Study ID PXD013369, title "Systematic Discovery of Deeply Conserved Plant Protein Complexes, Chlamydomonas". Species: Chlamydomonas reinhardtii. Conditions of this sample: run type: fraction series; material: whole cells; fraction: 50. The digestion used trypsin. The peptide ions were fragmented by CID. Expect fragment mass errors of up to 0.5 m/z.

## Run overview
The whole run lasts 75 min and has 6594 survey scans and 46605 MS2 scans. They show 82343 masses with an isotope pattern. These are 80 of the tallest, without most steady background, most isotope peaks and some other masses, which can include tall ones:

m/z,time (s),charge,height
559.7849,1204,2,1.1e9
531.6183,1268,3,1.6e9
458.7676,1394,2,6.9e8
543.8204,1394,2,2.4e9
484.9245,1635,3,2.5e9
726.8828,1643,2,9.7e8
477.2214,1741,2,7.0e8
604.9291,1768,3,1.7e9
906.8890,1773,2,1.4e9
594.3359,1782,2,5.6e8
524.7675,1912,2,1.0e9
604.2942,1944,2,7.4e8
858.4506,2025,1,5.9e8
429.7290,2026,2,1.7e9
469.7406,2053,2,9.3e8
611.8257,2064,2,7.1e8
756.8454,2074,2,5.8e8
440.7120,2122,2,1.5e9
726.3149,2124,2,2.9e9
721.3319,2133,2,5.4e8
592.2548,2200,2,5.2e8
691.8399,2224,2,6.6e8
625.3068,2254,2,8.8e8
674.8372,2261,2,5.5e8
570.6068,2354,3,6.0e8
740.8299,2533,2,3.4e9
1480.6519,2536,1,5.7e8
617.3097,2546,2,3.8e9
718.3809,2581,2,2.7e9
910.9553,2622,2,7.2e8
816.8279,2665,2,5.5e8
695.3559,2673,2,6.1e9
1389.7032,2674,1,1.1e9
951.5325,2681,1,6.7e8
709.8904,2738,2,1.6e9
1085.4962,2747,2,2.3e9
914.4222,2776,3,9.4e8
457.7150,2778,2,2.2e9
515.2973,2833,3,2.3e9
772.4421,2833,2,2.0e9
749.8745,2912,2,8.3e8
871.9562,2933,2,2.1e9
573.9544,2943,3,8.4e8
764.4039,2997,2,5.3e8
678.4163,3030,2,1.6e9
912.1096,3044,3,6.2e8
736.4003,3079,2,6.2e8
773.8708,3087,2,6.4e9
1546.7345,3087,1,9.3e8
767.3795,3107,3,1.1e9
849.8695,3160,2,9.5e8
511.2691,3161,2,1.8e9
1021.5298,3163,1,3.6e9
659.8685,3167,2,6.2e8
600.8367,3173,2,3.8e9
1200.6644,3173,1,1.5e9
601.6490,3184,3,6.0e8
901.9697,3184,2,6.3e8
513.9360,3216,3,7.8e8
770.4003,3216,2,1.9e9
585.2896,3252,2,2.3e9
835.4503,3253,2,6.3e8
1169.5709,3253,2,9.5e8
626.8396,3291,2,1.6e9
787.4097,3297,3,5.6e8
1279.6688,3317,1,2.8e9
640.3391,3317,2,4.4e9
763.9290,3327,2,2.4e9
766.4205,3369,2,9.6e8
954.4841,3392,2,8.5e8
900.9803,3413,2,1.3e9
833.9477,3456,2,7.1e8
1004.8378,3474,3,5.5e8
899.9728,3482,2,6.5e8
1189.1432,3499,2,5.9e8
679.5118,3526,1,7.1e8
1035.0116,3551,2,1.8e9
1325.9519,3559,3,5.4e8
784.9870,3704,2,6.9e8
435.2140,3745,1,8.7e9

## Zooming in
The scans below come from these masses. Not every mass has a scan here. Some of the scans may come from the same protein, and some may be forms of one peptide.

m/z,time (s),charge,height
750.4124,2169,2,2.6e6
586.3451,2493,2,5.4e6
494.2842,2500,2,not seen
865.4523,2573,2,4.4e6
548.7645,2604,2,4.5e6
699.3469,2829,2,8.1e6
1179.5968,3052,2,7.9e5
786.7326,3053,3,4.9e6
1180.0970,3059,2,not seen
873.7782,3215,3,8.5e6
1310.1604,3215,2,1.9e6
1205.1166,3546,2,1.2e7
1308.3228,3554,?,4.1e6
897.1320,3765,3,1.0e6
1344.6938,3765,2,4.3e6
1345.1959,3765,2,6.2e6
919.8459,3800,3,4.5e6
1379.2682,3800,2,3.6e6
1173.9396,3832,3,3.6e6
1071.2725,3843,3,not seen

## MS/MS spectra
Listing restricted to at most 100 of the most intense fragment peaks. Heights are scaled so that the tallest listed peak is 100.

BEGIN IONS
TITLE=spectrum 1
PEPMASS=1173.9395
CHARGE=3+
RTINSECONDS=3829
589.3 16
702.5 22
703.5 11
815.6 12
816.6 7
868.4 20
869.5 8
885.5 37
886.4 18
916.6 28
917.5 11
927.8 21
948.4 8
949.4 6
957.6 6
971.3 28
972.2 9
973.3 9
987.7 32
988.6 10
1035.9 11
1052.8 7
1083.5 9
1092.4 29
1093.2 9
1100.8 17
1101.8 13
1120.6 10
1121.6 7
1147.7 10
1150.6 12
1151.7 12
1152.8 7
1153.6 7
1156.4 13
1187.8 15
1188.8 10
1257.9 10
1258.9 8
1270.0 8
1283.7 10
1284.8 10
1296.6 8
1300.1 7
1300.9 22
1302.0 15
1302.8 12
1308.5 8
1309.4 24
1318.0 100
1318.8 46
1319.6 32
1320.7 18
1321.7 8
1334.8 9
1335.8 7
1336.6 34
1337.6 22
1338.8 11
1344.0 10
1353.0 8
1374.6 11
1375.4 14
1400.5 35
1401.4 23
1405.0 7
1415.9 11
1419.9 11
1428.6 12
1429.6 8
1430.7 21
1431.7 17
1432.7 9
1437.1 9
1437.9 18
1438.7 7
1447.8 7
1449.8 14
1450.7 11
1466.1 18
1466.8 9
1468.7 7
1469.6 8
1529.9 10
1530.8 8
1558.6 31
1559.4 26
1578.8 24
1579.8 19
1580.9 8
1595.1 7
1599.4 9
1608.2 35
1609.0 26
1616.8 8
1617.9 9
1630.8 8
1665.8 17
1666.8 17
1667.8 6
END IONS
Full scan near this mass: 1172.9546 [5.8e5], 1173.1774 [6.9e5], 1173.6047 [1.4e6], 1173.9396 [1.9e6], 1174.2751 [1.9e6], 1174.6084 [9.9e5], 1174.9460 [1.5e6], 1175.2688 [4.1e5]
Call: LAMGPDWNPPAWLESPINNDLSLATLLNAVSAK selected as M+1
Match probability: 70%
Competing matches: LAMGPDWNPPAWLESPINN[Deamidated]DLSLATLLNAVSAK, 15%; LAMGPDWNPPAWLESPIN[Deamidated]NDLSLATLLNAVSAK, 15%
Either deamidation, or the instrument picked a heavier isotope.
Protein: Alpha-2-macroglobulin domain-containing protein (CHLRE_16g677205v5, A0A2K3CVV5)
Peak assignments under the best match:
589.3  y6
702.5  y7
703.5  y7 isotope
815.6  y8
816.6  y8 isotope
868.4  b8-NH3
869.5  b8-NH3 isotope
885.5  b8
886.4  b8 isotope
916.6  y9
917.5  y9 isotope
927.8  y18^2
971.3  y19^2
987.7  y10
988.6  y10 isotope
1035.9  y20^2
1052.8  b19^2
1092.4  y21^2
1100.8  y11
1101.8  y11 isotope
1150.6  b11
1187.8  y12
1188.8  y12 isotope
1300.9  y13
1302.0  y13 isotope
1318.0  y25^2
1336.6  b12
1337.6  b12 isotope
1353.0  b25^2
1400.5  b26-H2O^2
1415.9  y14
1449.8  b13
1450.7  b13 isotope
1466.1  b27^2
1529.9  y15
1530.8  y15 isotope
1558.6  b29^2
1578.8  b14
1579.8  b14 isotope
1608.2  b30^2
1665.8  b15
1666.8  b15 isotope

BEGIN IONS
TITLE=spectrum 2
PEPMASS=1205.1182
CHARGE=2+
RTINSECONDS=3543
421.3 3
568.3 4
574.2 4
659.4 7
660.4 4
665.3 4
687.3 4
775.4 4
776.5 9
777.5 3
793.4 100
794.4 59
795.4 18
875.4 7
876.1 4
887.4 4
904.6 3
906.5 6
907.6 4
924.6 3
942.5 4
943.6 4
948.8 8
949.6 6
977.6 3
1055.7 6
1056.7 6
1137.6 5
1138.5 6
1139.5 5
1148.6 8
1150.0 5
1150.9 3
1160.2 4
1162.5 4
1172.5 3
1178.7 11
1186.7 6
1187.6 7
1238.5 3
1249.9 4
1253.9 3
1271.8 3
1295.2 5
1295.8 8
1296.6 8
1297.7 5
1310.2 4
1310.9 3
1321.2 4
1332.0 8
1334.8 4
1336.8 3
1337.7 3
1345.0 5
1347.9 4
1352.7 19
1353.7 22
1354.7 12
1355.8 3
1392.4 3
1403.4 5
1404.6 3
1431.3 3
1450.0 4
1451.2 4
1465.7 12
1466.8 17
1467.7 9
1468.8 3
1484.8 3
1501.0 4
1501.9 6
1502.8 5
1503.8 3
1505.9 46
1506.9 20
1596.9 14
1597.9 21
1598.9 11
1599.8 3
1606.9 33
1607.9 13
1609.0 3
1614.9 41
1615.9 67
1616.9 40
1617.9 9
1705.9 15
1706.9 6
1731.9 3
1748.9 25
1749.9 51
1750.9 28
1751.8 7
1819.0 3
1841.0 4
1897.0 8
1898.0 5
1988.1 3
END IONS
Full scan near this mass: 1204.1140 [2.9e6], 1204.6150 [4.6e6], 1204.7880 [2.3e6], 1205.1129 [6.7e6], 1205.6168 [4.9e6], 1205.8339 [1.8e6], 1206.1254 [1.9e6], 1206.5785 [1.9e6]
Call: QEADFIVTPLFTTAVTDASGVAR
Match probability: 90%
Protein: Alpha-2-macroglobulin domain-containing protein (CHLRE_16g677205v5, A0A2K3CVV5)
Peak assignments:
574.2  b5-NH3
687.3  b6-NH3
775.4  a7
776.5  y8
777.5  y8 isotope
875.4  y9
887.4  b8-NH3
904.6  b8
1148.6  y12
1295.8  y13
1296.6  y13 isotope
1334.8  a12
1505.9  y15
1506.9  y15 isotope
1606.9  y16
1607.9  y16 isotope
1615.9  b15-H2O
1616.9  b15-H2O isotope
1705.9  y17
1819.0  y18

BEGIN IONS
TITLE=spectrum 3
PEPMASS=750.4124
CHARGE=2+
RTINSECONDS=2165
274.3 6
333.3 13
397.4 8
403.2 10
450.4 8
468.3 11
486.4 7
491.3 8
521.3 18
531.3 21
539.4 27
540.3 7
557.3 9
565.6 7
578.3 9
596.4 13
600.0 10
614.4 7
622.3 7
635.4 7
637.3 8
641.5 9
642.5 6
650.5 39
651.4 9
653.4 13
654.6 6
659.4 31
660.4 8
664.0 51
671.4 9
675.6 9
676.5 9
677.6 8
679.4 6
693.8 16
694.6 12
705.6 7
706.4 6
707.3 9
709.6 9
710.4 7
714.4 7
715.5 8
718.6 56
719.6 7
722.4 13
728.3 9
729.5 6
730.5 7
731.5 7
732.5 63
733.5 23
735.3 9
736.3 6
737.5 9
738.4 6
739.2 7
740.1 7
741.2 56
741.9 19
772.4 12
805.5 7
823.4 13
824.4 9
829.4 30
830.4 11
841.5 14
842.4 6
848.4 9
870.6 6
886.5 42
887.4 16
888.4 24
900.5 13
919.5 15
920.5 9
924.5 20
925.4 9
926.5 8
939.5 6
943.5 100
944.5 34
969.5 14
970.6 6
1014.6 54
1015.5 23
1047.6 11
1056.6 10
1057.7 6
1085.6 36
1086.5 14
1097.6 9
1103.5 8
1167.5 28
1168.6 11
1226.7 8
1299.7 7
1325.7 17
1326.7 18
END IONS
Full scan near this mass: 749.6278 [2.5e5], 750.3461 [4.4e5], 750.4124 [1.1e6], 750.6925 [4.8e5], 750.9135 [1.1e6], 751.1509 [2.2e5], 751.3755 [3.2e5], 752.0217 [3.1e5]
Call: TVTIAAGGGLQQEVR
Match probability: 99%
Protein: Alpha-2-macroglobulin domain-containing protein (CHLRE_16g677205v5, A0A2K3CVV5)
Peak assignments:
397.4  b4-H2O
403.2  y3
468.3  b5-H2O
486.4  b5
531.3  y4
539.4  b6-H2O
557.3  b6
596.4  b7-H2O
600.0  y12^2
614.4  b7
650.5  y13^2
653.4  b8-H2O
654.6  b8-H2O isotope
659.4  y5
660.4  y5 isotope
671.4  b8
728.3  b9
741.2  prec-H2O^2
772.4  y6
823.4  b10-H2O
829.4  y7
830.4  y7 isotope
841.5  b10
842.4  b10 isotope
886.5  y8
887.4  y8 isotope
943.5  y9
944.5  y9 isotope
969.5  b11
970.6  b11 isotope
1014.6  y10
1015.5  y10 isotope
1085.6  y11
1086.5  y11 isotope
1097.6  b12
1226.7  b13
1299.7  y13
1325.7  b14
1326.7  b14 isotope

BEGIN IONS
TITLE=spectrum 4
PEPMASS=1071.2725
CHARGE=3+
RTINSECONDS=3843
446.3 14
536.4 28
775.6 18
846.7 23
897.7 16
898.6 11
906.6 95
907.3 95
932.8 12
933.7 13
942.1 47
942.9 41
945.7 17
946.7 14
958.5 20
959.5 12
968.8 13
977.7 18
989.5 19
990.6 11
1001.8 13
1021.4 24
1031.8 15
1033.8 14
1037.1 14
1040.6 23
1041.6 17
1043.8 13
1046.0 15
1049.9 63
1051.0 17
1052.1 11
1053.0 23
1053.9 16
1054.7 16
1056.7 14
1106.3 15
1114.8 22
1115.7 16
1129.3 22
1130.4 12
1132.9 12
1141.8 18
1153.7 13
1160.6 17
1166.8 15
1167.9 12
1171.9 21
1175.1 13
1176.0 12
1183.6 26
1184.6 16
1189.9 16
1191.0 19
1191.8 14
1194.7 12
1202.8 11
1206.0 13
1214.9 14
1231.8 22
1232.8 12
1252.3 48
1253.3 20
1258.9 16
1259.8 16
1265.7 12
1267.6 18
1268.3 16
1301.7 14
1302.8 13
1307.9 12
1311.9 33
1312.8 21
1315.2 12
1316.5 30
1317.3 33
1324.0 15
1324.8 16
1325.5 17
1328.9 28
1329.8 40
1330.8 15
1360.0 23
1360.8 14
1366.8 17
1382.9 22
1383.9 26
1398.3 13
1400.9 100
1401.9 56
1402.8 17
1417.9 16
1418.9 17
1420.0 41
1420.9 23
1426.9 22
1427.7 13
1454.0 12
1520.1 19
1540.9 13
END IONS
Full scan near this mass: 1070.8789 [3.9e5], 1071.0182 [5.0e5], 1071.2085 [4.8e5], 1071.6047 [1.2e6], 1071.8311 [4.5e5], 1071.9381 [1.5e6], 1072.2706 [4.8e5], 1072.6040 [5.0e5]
Call: VLLSLYLQALGSAAPSSPLVANTVAEVTSALR
Match probability: 99%
Protein: Alpha-2-macroglobulin domain-containing protein (CHLRE_16g677205v5, A0A2K3CVV5)
Peak assignments:
446.3  y4
775.6  y7
846.7  y8
906.6  y18^2
945.7  y9
977.7  y20^2
1001.8  b9
1021.4  y21^2
1049.9  y22^2
1106.3  y23^2
1114.8  b10
1115.7  b10 isotope
1141.8  y24^2
1153.7  b11-H2O
1160.6  y11
1171.9  b11
1183.6  b24^2
1206.0  y25^2
1231.8  y12
1232.8  y12 isotope
1258.9  b12
1259.8  b12 isotope
1311.9  b13-H2O
1312.8  b13-H2O isotope
1329.8  b13
1382.9  b14-H2O
1383.9  b28^2 or b14-NH3
1400.9  b14
1401.9  b14 isotope
1540.9  y15

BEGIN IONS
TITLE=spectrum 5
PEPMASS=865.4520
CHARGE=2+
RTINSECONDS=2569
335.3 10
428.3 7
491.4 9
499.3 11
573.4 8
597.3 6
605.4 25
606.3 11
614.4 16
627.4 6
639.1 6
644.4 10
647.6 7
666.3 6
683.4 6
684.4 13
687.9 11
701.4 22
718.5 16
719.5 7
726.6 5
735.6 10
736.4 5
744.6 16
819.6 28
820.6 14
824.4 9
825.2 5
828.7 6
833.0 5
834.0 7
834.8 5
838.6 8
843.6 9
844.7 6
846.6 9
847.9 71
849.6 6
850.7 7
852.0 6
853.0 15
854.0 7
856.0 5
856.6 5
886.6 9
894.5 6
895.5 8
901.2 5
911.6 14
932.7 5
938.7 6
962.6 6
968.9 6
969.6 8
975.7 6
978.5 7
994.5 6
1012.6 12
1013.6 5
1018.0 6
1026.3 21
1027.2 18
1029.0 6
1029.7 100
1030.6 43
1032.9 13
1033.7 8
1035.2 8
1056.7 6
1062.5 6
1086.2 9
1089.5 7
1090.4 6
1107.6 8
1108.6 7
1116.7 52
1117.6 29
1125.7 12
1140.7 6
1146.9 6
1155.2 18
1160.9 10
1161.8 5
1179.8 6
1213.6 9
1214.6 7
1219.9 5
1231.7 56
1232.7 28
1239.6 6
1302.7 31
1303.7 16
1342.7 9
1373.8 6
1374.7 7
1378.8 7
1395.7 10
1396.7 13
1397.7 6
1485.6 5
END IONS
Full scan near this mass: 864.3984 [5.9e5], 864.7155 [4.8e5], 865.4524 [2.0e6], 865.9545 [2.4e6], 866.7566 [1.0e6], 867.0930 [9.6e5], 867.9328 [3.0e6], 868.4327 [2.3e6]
Call: LENAADSPLTLNGVTSK
Match probability: 99%
Protein: Alpha-2-macroglobulin domain-containing protein (CHLRE_16g677205v5, A0A2K3CVV5)
Peak assignments:
335.3  y3
428.3  b4
491.4  y5
499.3  b5
597.3  b6-NH3
605.4  y6
606.3  y6 isotope
614.4  b6
683.4  b7-H2O
684.4  b7-NH3
701.4  b7
718.5  y7
719.5  y7 isotope
744.6  y15^2
819.6  y8
820.6  y8 isotope
856.6  prec-H2O^2
894.5  b9-NH3
911.6  b9
932.7  y9
1012.6  b10
1013.6  b10 isotope
1029.7  y10
1030.6  y10 isotope
1107.6  b11-H2O
1116.7  y11
1117.6  y11 isotope
1125.7  b11
1231.7  y12
1232.7  y12 isotope
1239.6  b12
1302.7  y13
1303.7  y13 isotope
1373.8  y14
1374.7  y14 isotope
1378.8  b14-NH3
1395.7  b14

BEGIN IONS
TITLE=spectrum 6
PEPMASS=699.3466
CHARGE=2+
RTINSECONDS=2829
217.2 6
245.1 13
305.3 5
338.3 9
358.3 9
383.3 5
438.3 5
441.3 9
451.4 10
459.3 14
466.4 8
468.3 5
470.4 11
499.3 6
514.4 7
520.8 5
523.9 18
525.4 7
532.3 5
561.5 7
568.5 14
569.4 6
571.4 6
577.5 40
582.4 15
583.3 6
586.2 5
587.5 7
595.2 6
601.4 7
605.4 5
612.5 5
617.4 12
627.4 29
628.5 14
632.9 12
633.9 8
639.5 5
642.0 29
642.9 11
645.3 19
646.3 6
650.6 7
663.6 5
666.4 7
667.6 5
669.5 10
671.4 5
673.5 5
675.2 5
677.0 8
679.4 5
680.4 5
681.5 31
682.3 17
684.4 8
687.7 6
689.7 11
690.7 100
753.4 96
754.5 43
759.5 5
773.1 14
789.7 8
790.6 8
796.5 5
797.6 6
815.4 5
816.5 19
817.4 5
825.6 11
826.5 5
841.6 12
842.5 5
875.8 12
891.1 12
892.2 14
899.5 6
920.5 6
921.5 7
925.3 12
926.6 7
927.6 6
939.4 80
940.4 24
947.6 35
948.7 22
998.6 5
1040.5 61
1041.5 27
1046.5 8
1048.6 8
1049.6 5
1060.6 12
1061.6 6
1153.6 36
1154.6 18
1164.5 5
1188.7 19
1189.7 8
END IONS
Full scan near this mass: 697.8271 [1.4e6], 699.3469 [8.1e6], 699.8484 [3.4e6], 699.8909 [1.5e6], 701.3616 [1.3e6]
Call: LMLTWGNNYASK
Match probability: 99%
Protein: Alpha-2-macroglobulin domain-containing protein (CHLRE_16g677205v5, A0A2K3CVV5)
Peak assignments:
245.1  b2
305.3  y3
358.3  b3
441.3  b4-H2O
459.3  b4
468.3  y4
470.4  y8^2
568.5  y10-H2O^2
577.5  y10^2
582.4  y5
583.3  y5 isotope
617.4  a5
627.4  b5-H2O
628.5  b5-H2O isotope
645.3  b5
646.3  b5 isotope
684.4  b6-H2O
690.7  prec-H2O^2
753.4  y7
754.5  y7 isotope
816.5  b7
817.4  b7 isotope
921.5  y8-H2O
939.4  y8
940.4  y8 isotope
1040.5  y9
1041.5  y9 isotope
1153.6  y10
1154.6  y10 isotope
1164.5  b10

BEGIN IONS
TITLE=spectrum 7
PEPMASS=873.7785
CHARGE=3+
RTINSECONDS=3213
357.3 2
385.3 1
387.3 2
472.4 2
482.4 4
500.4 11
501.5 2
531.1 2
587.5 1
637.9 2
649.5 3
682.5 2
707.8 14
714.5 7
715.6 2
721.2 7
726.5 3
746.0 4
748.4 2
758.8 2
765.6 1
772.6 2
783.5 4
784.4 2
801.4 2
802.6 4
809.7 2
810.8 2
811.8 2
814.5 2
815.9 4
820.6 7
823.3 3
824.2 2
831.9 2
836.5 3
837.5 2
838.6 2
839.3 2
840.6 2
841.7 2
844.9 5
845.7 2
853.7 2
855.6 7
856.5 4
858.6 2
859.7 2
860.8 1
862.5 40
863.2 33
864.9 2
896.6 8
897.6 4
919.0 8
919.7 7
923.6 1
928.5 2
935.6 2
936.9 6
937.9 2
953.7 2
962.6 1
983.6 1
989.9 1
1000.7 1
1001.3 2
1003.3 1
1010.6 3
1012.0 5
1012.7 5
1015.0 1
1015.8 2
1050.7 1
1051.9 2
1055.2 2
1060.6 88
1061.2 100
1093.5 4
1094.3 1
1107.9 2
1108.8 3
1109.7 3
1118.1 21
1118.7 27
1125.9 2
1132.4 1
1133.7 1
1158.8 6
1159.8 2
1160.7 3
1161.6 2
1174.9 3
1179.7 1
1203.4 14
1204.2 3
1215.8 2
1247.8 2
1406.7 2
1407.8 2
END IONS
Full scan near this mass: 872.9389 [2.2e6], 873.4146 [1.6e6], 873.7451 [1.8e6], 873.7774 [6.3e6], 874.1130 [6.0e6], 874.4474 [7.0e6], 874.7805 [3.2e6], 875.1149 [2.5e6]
Call: LTGLDPWLPADTTVRPGDTGAYFR
Match probability: 90%
Protein: Alpha-2-macroglobulin domain-containing protein (CHLRE_16g677205v5, A0A2K3CVV5)
Peak assignments:
482.4  b5-H2O
500.4  b5
501.5  b5 isotope
707.8  y19^3
714.5  y6
715.6  y6 isotope
721.2  y13^2
783.5  b7
784.4  b7 isotope
862.5  y16^2
896.6  b8
897.6  b8 isotope
919.0  y17^2
953.7  b18^2
1060.6  y19^2
1118.1  y20^2
1174.9  y21^2
1203.4  y22^2

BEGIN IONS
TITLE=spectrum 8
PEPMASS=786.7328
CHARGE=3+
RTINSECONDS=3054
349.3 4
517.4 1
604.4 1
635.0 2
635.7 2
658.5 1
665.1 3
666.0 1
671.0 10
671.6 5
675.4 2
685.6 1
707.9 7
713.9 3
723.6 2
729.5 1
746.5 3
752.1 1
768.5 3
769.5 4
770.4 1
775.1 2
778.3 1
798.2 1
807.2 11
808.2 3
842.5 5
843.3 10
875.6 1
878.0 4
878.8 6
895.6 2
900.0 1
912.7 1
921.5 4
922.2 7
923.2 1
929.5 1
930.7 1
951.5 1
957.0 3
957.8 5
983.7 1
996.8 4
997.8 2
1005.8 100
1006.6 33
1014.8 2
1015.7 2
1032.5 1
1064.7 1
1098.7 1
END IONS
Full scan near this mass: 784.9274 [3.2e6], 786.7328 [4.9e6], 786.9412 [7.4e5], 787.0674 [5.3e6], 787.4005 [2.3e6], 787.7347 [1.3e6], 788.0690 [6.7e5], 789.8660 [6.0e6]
Call: YGQPASAAGPEALLHTAYTNLGR
Match probability: 99%
Protein: Alpha-2-macroglobulin domain-containing protein (CHLRE_16g677205v5, A0A2K3CVV5)
Peak assignments:
349.3  b3
671.0  y20^3
746.5  b8
769.5  y14-H2O^2
807.2  y15^2
842.5  y16^2
878.0  y17^2
921.5  y18^2
957.0  y19^2
996.8  y20-H2O^2
1005.8  y20^2

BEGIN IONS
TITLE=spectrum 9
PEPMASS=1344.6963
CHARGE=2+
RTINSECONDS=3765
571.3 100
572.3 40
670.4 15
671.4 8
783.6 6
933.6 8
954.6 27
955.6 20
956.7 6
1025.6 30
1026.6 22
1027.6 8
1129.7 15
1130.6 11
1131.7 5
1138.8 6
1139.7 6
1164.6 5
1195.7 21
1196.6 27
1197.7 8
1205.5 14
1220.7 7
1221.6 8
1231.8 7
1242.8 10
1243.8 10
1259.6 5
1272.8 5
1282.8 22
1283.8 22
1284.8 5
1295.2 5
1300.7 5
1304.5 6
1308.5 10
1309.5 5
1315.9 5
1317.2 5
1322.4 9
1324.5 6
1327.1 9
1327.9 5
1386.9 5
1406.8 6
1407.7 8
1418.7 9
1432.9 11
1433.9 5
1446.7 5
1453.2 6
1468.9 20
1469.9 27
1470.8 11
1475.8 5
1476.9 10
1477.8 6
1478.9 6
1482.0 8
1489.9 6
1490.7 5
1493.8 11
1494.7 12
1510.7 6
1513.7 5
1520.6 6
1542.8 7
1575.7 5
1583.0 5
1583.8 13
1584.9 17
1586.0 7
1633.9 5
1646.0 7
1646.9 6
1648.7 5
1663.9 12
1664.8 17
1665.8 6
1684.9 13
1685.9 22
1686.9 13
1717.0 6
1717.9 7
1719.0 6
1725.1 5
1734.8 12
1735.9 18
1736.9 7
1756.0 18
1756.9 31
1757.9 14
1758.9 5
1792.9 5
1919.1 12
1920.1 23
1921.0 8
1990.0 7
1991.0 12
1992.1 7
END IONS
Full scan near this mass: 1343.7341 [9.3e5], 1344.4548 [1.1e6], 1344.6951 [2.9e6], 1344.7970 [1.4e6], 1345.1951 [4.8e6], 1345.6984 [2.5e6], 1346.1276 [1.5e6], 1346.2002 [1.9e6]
Call: ALSGDLAAAYATDWSGLAGNLVPLWR
Match probability: 99%
Protein: Alpha-2-macroglobulin domain-containing protein (CHLRE_16g677205v5, A0A2K3CVV5)
Peak assignments:
571.3  y4
572.3  y4 isotope
670.4  y5
783.6  y6
933.6  b10
954.6  y8
955.6  y8 isotope
1025.6  y9
1026.6  y9 isotope
1138.8  y10
1195.7  y11
1220.7  b13
1243.8  y24-H2O^2
1282.8  y12
1283.8  y12 isotope
1406.8  b14
1468.9  y13
1475.8  b15-H2O
1493.8  b15
1494.7  b15 isotope
1583.8  y14
1646.0  b17-H2O
1646.9  b17-H2O isotope
1663.9  b17
1684.9  y15
1717.0  b18-H2O
1717.9  b18-H2O isotope
1734.8  b18
1756.0  y16
1919.1  y17
1990.0  y18
1991.0  a21

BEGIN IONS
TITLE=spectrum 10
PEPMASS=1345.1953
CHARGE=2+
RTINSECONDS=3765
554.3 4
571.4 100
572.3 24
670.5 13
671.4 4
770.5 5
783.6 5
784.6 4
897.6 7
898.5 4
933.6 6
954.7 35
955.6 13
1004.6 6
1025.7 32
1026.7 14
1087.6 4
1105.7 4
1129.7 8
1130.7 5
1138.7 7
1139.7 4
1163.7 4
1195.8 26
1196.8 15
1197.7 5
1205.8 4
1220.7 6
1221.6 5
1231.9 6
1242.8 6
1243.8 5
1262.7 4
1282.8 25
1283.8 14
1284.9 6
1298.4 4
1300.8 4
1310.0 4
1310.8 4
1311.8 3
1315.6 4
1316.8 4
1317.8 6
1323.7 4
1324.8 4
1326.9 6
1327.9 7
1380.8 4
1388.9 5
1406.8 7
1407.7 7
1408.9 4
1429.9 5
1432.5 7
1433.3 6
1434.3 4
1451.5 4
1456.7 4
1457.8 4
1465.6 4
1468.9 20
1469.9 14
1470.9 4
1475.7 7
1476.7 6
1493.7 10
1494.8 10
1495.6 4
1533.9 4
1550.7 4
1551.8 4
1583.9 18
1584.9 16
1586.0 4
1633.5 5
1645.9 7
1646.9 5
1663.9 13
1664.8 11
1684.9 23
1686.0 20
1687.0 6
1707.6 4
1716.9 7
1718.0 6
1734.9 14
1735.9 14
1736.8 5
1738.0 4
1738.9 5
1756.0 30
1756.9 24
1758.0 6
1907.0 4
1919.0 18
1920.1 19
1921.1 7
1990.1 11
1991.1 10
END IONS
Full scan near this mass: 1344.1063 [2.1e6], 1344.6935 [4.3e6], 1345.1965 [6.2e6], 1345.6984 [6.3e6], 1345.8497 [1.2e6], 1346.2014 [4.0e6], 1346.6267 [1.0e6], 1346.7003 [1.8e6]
Call: ALSGDLAAAYATDWSGLAGNLVPLWR selected as M+1
Match probability: 99%
Protein: Alpha-2-macroglobulin domain-containing protein (CHLRE_16g677205v5, A0A2K3CVV5)
Peak assignments:
554.3  y4-NH3
571.4  y4
572.3  y4 isotope
670.5  y5
770.5  b9
783.6  y6
897.6  y7
898.5  y7 isotope
933.6  b10
954.7  y8
955.6  y8 isotope
1004.6  b11
1025.7  y9
1026.7  y9 isotope
1087.6  b12-H2O
1105.7  b12
1138.7  y10
1139.7  y10 isotope
1195.8  y11
1196.8  y11 isotope
1220.7  b13
1221.6  b13 isotope
1282.8  y12
1283.8  y12 isotope
1406.8  b14
1407.7  b14 isotope
1468.9  y13
1469.9  y13 isotope
1475.7  b15-H2O
1476.7  b15-H2O isotope
1493.7  b15
1494.8  b15 isotope
1550.7  b16
1551.8  b16 isotope
1583.9  y14
1584.9  y14 isotope
1645.9  b17-H2O
1646.9  b17-H2O isotope
1663.9  b17
1664.8  b17 isotope
1684.9  y15
1686.0  y15 isotope
1716.9  b18-H2O
1718.0  b18-H2O isotope
1734.9  b18
1735.9  b18 isotope
1756.0  y16
1756.9  y16 isotope
1919.0  y17
1920.1  y17 isotope
1990.1  y18
1991.1  y18 isotope

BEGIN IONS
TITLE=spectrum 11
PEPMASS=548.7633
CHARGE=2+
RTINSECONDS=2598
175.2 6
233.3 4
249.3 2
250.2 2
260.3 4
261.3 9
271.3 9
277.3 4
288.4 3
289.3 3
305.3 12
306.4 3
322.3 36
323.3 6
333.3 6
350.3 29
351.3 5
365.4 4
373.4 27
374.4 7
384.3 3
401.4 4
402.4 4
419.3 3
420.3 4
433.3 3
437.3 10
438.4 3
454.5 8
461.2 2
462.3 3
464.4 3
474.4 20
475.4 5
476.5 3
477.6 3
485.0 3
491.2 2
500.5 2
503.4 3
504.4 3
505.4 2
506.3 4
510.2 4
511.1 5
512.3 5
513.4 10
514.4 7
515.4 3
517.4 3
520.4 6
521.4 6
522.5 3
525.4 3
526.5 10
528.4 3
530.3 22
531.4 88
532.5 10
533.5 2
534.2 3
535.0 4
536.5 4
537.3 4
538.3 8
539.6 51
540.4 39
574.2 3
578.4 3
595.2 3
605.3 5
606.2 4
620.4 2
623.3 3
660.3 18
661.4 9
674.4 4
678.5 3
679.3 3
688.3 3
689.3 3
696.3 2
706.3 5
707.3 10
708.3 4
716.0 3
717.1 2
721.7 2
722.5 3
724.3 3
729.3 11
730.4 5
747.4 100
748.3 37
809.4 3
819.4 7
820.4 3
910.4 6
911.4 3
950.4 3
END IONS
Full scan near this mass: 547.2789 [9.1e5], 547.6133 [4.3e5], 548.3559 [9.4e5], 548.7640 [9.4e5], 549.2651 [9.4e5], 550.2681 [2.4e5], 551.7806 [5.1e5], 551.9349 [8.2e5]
Call: WYSWTPTR
Match probability: 99%
Protein: Alpha-2-macroglobulin domain-containing protein (CHLRE_16g677205v5, A0A2K3CVV5)
Peak assignments:
175.2  y1
322.3  a2
350.3  b2
351.3  b2 isotope
373.4  y3
419.3  b3-H2O
437.3  b3
438.4  b3 isotope
474.4  y4
475.4  y4 isotope
539.6  prec-H2O^2
623.3  b4
660.3  y5
661.4  y5 isotope
724.3  b5
747.4  y6
748.3  y6 isotope

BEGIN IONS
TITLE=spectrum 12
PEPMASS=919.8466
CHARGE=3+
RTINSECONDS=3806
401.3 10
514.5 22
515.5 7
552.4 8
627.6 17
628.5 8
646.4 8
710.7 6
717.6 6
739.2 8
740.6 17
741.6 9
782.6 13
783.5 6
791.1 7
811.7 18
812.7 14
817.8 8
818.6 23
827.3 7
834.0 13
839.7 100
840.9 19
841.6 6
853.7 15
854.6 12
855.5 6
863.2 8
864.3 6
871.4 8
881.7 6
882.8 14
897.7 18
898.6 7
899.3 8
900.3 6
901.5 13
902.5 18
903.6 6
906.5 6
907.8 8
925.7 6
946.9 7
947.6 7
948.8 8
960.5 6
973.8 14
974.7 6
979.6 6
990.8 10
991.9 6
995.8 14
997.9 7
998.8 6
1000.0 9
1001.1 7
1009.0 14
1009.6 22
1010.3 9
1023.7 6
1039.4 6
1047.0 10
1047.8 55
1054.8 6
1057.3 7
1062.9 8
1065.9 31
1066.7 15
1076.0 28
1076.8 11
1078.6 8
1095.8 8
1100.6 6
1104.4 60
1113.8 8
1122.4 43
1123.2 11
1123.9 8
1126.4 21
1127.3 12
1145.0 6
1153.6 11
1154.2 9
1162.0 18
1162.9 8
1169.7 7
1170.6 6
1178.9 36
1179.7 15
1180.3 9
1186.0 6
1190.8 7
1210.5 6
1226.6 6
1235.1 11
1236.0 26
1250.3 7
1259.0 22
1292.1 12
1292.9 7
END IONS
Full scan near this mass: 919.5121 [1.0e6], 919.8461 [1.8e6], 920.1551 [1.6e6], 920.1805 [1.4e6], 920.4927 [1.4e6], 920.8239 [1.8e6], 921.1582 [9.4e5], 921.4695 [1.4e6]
Call: TAYVATGPGAASAASLDEQALALLLLLR selected as M+1
Match probability: 99%
Protein: Alpha-2-macroglobulin domain-containing protein (CHLRE_16g677205v5, A0A2K3CVV5)
Peak assignments:
401.3  y3
514.5  y4
515.5  y4 isotope
627.6  y5
628.5  y5 isotope
740.6  y6
741.6  y6 isotope
811.7  y7
818.6  b9
899.3  y17^2
960.5  b11
973.8  b21^2
995.8  y9
1065.9  b23^2
1076.0  y22^2
1100.6  b13-H2O
1122.4  b24^2
1123.9  y10
1126.4  y23^2
1162.0  y24^2
1178.9  b25^2
1292.1  b27^2

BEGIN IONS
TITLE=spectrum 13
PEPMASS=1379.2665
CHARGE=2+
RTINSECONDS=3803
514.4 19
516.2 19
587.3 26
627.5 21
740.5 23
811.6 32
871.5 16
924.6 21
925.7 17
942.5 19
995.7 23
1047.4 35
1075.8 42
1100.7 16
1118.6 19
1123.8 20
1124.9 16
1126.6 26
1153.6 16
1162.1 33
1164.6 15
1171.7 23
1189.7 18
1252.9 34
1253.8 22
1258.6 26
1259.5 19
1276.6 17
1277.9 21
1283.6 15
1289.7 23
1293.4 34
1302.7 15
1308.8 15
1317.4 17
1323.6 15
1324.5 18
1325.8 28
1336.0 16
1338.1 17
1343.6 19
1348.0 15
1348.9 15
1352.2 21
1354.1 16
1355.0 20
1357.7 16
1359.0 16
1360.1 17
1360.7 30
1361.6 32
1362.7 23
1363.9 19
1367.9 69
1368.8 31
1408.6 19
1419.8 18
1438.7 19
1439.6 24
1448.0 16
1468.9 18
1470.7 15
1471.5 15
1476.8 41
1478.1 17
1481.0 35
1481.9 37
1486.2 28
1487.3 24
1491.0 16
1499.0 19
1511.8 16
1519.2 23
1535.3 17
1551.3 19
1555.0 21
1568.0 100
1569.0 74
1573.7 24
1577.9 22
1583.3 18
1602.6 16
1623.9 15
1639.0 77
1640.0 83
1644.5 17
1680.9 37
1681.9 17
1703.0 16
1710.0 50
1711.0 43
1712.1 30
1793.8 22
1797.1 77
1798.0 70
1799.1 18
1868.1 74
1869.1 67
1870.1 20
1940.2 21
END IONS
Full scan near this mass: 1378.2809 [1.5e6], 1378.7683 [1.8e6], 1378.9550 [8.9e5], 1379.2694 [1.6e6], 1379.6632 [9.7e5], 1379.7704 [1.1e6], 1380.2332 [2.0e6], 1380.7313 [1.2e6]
Call: TAYVATGPGAASAASLDEQALALLLLLR selected as M+1
Match probability: 99%
Protein: Alpha-2-macroglobulin domain-containing protein (CHLRE_16g677205v5, A0A2K3CVV5)
Peak assignments:
514.4  y4
627.5  y5
740.5  y6
811.6  y7
871.5  b10-H2O
924.6  y8
942.5  b11-H2O
995.7  y9
1047.4  b12 or y21^2
1075.8  y22^2
1100.7  b13-H2O
1118.6  b13
1123.8  y10
1124.9  y10 isotope
1162.1  y24^2
1171.7  b14-H2O
1189.7  b14
1252.9  y11
1253.8  y11 isotope
1258.6  b15-H2O
1259.5  b15-H2O isotope
1276.6  b15
1367.9  y12
1368.8  y12 isotope
1481.0  y13
1481.9  y13 isotope
1568.0  y14
1569.0  y14 isotope
1639.0  y15
1640.0  y15 isotope
1710.0  y16
1711.0  y16 isotope
1797.1  y17
1798.0  y17 isotope
1868.1  y18
1869.1  y18 isotope

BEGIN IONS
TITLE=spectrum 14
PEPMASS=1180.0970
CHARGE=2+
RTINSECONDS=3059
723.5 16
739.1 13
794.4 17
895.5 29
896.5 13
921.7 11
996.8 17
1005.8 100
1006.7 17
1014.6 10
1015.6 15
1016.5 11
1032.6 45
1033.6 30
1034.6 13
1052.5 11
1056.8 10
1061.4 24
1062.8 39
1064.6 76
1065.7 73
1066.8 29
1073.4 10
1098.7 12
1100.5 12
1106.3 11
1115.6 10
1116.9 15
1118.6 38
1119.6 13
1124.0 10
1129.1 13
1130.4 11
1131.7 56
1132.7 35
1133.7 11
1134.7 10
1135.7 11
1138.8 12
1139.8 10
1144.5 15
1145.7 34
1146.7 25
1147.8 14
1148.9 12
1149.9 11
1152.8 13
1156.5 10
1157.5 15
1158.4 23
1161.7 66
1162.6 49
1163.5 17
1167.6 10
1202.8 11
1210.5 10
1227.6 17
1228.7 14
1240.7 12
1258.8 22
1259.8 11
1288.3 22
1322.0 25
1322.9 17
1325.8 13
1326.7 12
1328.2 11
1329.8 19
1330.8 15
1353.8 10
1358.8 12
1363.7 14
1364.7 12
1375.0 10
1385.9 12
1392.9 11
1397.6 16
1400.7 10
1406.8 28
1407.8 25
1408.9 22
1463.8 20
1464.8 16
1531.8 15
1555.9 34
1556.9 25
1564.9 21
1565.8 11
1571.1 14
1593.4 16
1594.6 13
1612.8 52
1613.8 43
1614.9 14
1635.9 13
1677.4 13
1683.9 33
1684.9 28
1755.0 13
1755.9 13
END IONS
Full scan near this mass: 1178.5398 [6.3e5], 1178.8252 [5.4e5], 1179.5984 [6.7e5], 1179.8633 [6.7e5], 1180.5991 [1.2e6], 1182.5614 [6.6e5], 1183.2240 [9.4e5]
Call: YGQPASAAGPEALLHTAYTNLGR selected as M+1
Match probability: 99%
Protein: Alpha-2-macroglobulin domain-containing protein (CHLRE_16g677205v5, A0A2K3CVV5)
Peak assignments:
723.5  y6
794.4  y7
895.5  y8
896.5  y8 isotope
921.7  y18^2
1005.8  y20^2
1015.6  y9-NH3
1016.5  y9-NH3 isotope
1032.6  y9
1033.6  y9 isotope
1100.5  b12
1145.7  y10
1146.7  y10 isotope
1240.7  y11-H2O
1258.8  y11
1259.8  y11 isotope
1329.8  y12
1330.8  y12 isotope
1463.8  b15
1464.8  b15 isotope
1555.9  y14
1556.9  y14 isotope
1564.9  b16
1565.8  b16 isotope
1612.8  y15
1613.8  y15 isotope
1635.9  b17
1683.9  y16
1684.9  y16 isotope
1755.0  y17
1755.9  y17 isotope

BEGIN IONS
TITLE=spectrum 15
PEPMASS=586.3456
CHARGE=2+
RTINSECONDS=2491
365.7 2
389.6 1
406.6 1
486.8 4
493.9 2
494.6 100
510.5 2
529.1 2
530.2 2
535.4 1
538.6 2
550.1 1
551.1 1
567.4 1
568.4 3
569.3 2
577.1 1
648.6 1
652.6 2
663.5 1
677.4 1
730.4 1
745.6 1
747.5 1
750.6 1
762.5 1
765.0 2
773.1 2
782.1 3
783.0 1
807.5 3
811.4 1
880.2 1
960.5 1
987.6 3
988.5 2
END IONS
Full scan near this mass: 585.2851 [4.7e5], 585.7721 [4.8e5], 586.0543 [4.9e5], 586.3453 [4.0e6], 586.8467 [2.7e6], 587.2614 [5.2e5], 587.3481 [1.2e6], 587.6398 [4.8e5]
Call: LAPGAVQAVFAK
Match probability: 90%
Protein: Alpha-2-macroglobulin domain-containing protein (CHLRE_16g677205v5, A0A2K3CVV5)
Peak assignments:
494.6  y10^2
807.5  b9
987.6  y10
988.5  y10 isotope

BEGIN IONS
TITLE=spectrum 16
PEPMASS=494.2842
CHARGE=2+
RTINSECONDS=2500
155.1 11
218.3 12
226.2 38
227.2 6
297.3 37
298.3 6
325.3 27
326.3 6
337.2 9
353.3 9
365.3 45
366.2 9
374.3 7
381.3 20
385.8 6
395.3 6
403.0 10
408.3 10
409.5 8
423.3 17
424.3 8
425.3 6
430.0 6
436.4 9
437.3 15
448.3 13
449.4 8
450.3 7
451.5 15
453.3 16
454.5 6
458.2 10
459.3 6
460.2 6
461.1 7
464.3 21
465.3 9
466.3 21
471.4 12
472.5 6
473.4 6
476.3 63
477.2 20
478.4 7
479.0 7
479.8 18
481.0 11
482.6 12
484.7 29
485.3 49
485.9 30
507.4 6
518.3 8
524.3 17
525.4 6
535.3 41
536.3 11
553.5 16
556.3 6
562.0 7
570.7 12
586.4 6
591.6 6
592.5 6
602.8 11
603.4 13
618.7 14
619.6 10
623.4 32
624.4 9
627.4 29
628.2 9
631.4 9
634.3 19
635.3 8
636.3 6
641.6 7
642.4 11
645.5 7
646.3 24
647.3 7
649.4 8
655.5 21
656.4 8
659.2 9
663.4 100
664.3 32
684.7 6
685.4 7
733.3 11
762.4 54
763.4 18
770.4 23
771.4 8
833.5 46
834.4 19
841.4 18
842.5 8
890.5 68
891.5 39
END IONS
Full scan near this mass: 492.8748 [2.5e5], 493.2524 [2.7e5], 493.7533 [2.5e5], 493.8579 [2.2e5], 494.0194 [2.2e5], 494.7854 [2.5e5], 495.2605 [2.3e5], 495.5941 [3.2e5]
Call: PGAVQAVFAK
Match probability: 99%
Protein: Alpha-2-macroglobulin domain-containing protein (CHLRE_16g677205v5, A0A2K3CVV5)
Peak assignments:
155.1  b2
218.3  y2
226.2  b3
325.3  b4
365.3  y3
366.2  y3 isotope
453.3  b5
454.5  b5 isotope
464.3  y4
465.3  y4 isotope
485.3  prec-H2O^2
507.4  b6-NH3
518.3  y5-NH3
524.3  b6
525.4  b6 isotope
535.3  y5
536.3  y5 isotope
623.4  b7
624.4  b7 isotope
646.3  y6-NH3
647.3  y6-NH3 isotope
663.4  y6
664.3  y6 isotope
762.4  y7
763.4  y7 isotope
770.4  b8
771.4  b8 isotope
833.5  y8
834.4  y8 isotope
841.4  b9
842.5  b9 isotope
890.5  y9
891.5  y9 isotope

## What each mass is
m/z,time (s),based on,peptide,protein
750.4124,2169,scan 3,TVTIAAGGGLQQEVR,Alpha-2-macroglobulin domain-containing protein (A0A2K3CVV5)
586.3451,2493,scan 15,LAPGAVQAVFAK,Alpha-2-macroglobulin domain-containing protein (A0A2K3CVV5)
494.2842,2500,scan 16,PGAVQAVFAK,Alpha-2-macroglobulin domain-containing protein (A0A2K3CVV5)
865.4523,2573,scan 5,LENAADSPLTLNGVTSK,Alpha-2-macroglobulin domain-containing protein (A0A2K3CVV5)
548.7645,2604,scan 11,WYSWTPTR,Alpha-2-macroglobulin domain-containing protein (A0A2K3CVV5)
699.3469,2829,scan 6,LMLTWGNNYASK,Alpha-2-macroglobulin domain-containing protein (A0A2K3CVV5)
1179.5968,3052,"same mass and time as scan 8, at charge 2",YGQPASAAGPEALLHTAYTNLGR,Alpha-2-macroglobulin domain-containing protein (A0A2K3CVV5)
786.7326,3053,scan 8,YGQPASAAGPEALLHTAYTNLGR,Alpha-2-macroglobulin domain-containing protein (A0A2K3CVV5)
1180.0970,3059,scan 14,YGQPASAAGPEALLHTAYTNLGR selected as M+1,Alpha-2-macroglobulin domain-containing protein (A0A2K3CVV5)
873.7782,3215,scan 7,LTGLDPWLPADTTVRPGDTGAYFR,Alpha-2-macroglobulin domain-containing protein (A0A2K3CVV5)
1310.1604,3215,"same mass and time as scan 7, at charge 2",LTGLDPWLPADTTVRPGDTGAYFR,Alpha-2-macroglobulin domain-containing protein (A0A2K3CVV5)
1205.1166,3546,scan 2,QEADFIVTPLFTTAVTDASGVAR,Alpha-2-macroglobulin domain-containing protein (A0A2K3CVV5)
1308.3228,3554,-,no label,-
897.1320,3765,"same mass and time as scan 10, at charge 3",ALSGDLAAAYATDWSGLAGNLVPLWR selected as M+1,Alpha-2-macroglobulin domain-containing protein (A0A2K3CVV5)
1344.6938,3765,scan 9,ALSGDLAAAYATDWSGLAGNLVPLWR,Alpha-2-macroglobulin domain-containing protein (A0A2K3CVV5)
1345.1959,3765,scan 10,ALSGDLAAAYATDWSGLAGNLVPLWR selected as M+1,Alpha-2-macroglobulin domain-containing protein (A0A2K3CVV5)
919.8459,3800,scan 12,TAYVATGPGAASAASLDEQALALLLLLR selected as M+1,Alpha-2-macroglobulin domain-containing protein (A0A2K3CVV5)
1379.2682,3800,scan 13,TAYVATGPGAASAASLDEQALALLLLLR selected as M+1,Alpha-2-macroglobulin domain-containing protein (A0A2K3CVV5)
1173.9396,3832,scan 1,LAMGPDWNPPAWLESPINNDLSLATLLNAVSAK selected as M+1 (uncertain),Alpha-2-macroglobulin domain-containing protein (A0A2K3CVV5)
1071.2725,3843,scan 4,VLLSLYLQALGSAAPSSPLVANTVAEVTSALR,Alpha-2-macroglobulin domain-containing protein (A0A2K3CVV5)

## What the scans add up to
- Scans 1, 2, 3, 4, 5, 6, 7, 8, 9, 10, 11, 12, 13, 14, 15 and 16: 13 peptides of Alpha-2-macroglobulin domain-containing protein (CHLRE_16g677205v5, A0A2K3CVV5). These scans cover residues 1167-1178, 1348-1359, 1364-1387, 1498-1520, 1596-1627, 1754-1776, 1792-1799, 1821-1846, 1881-1913, 1921-1952 and 1957-1984 of its 2326 residues.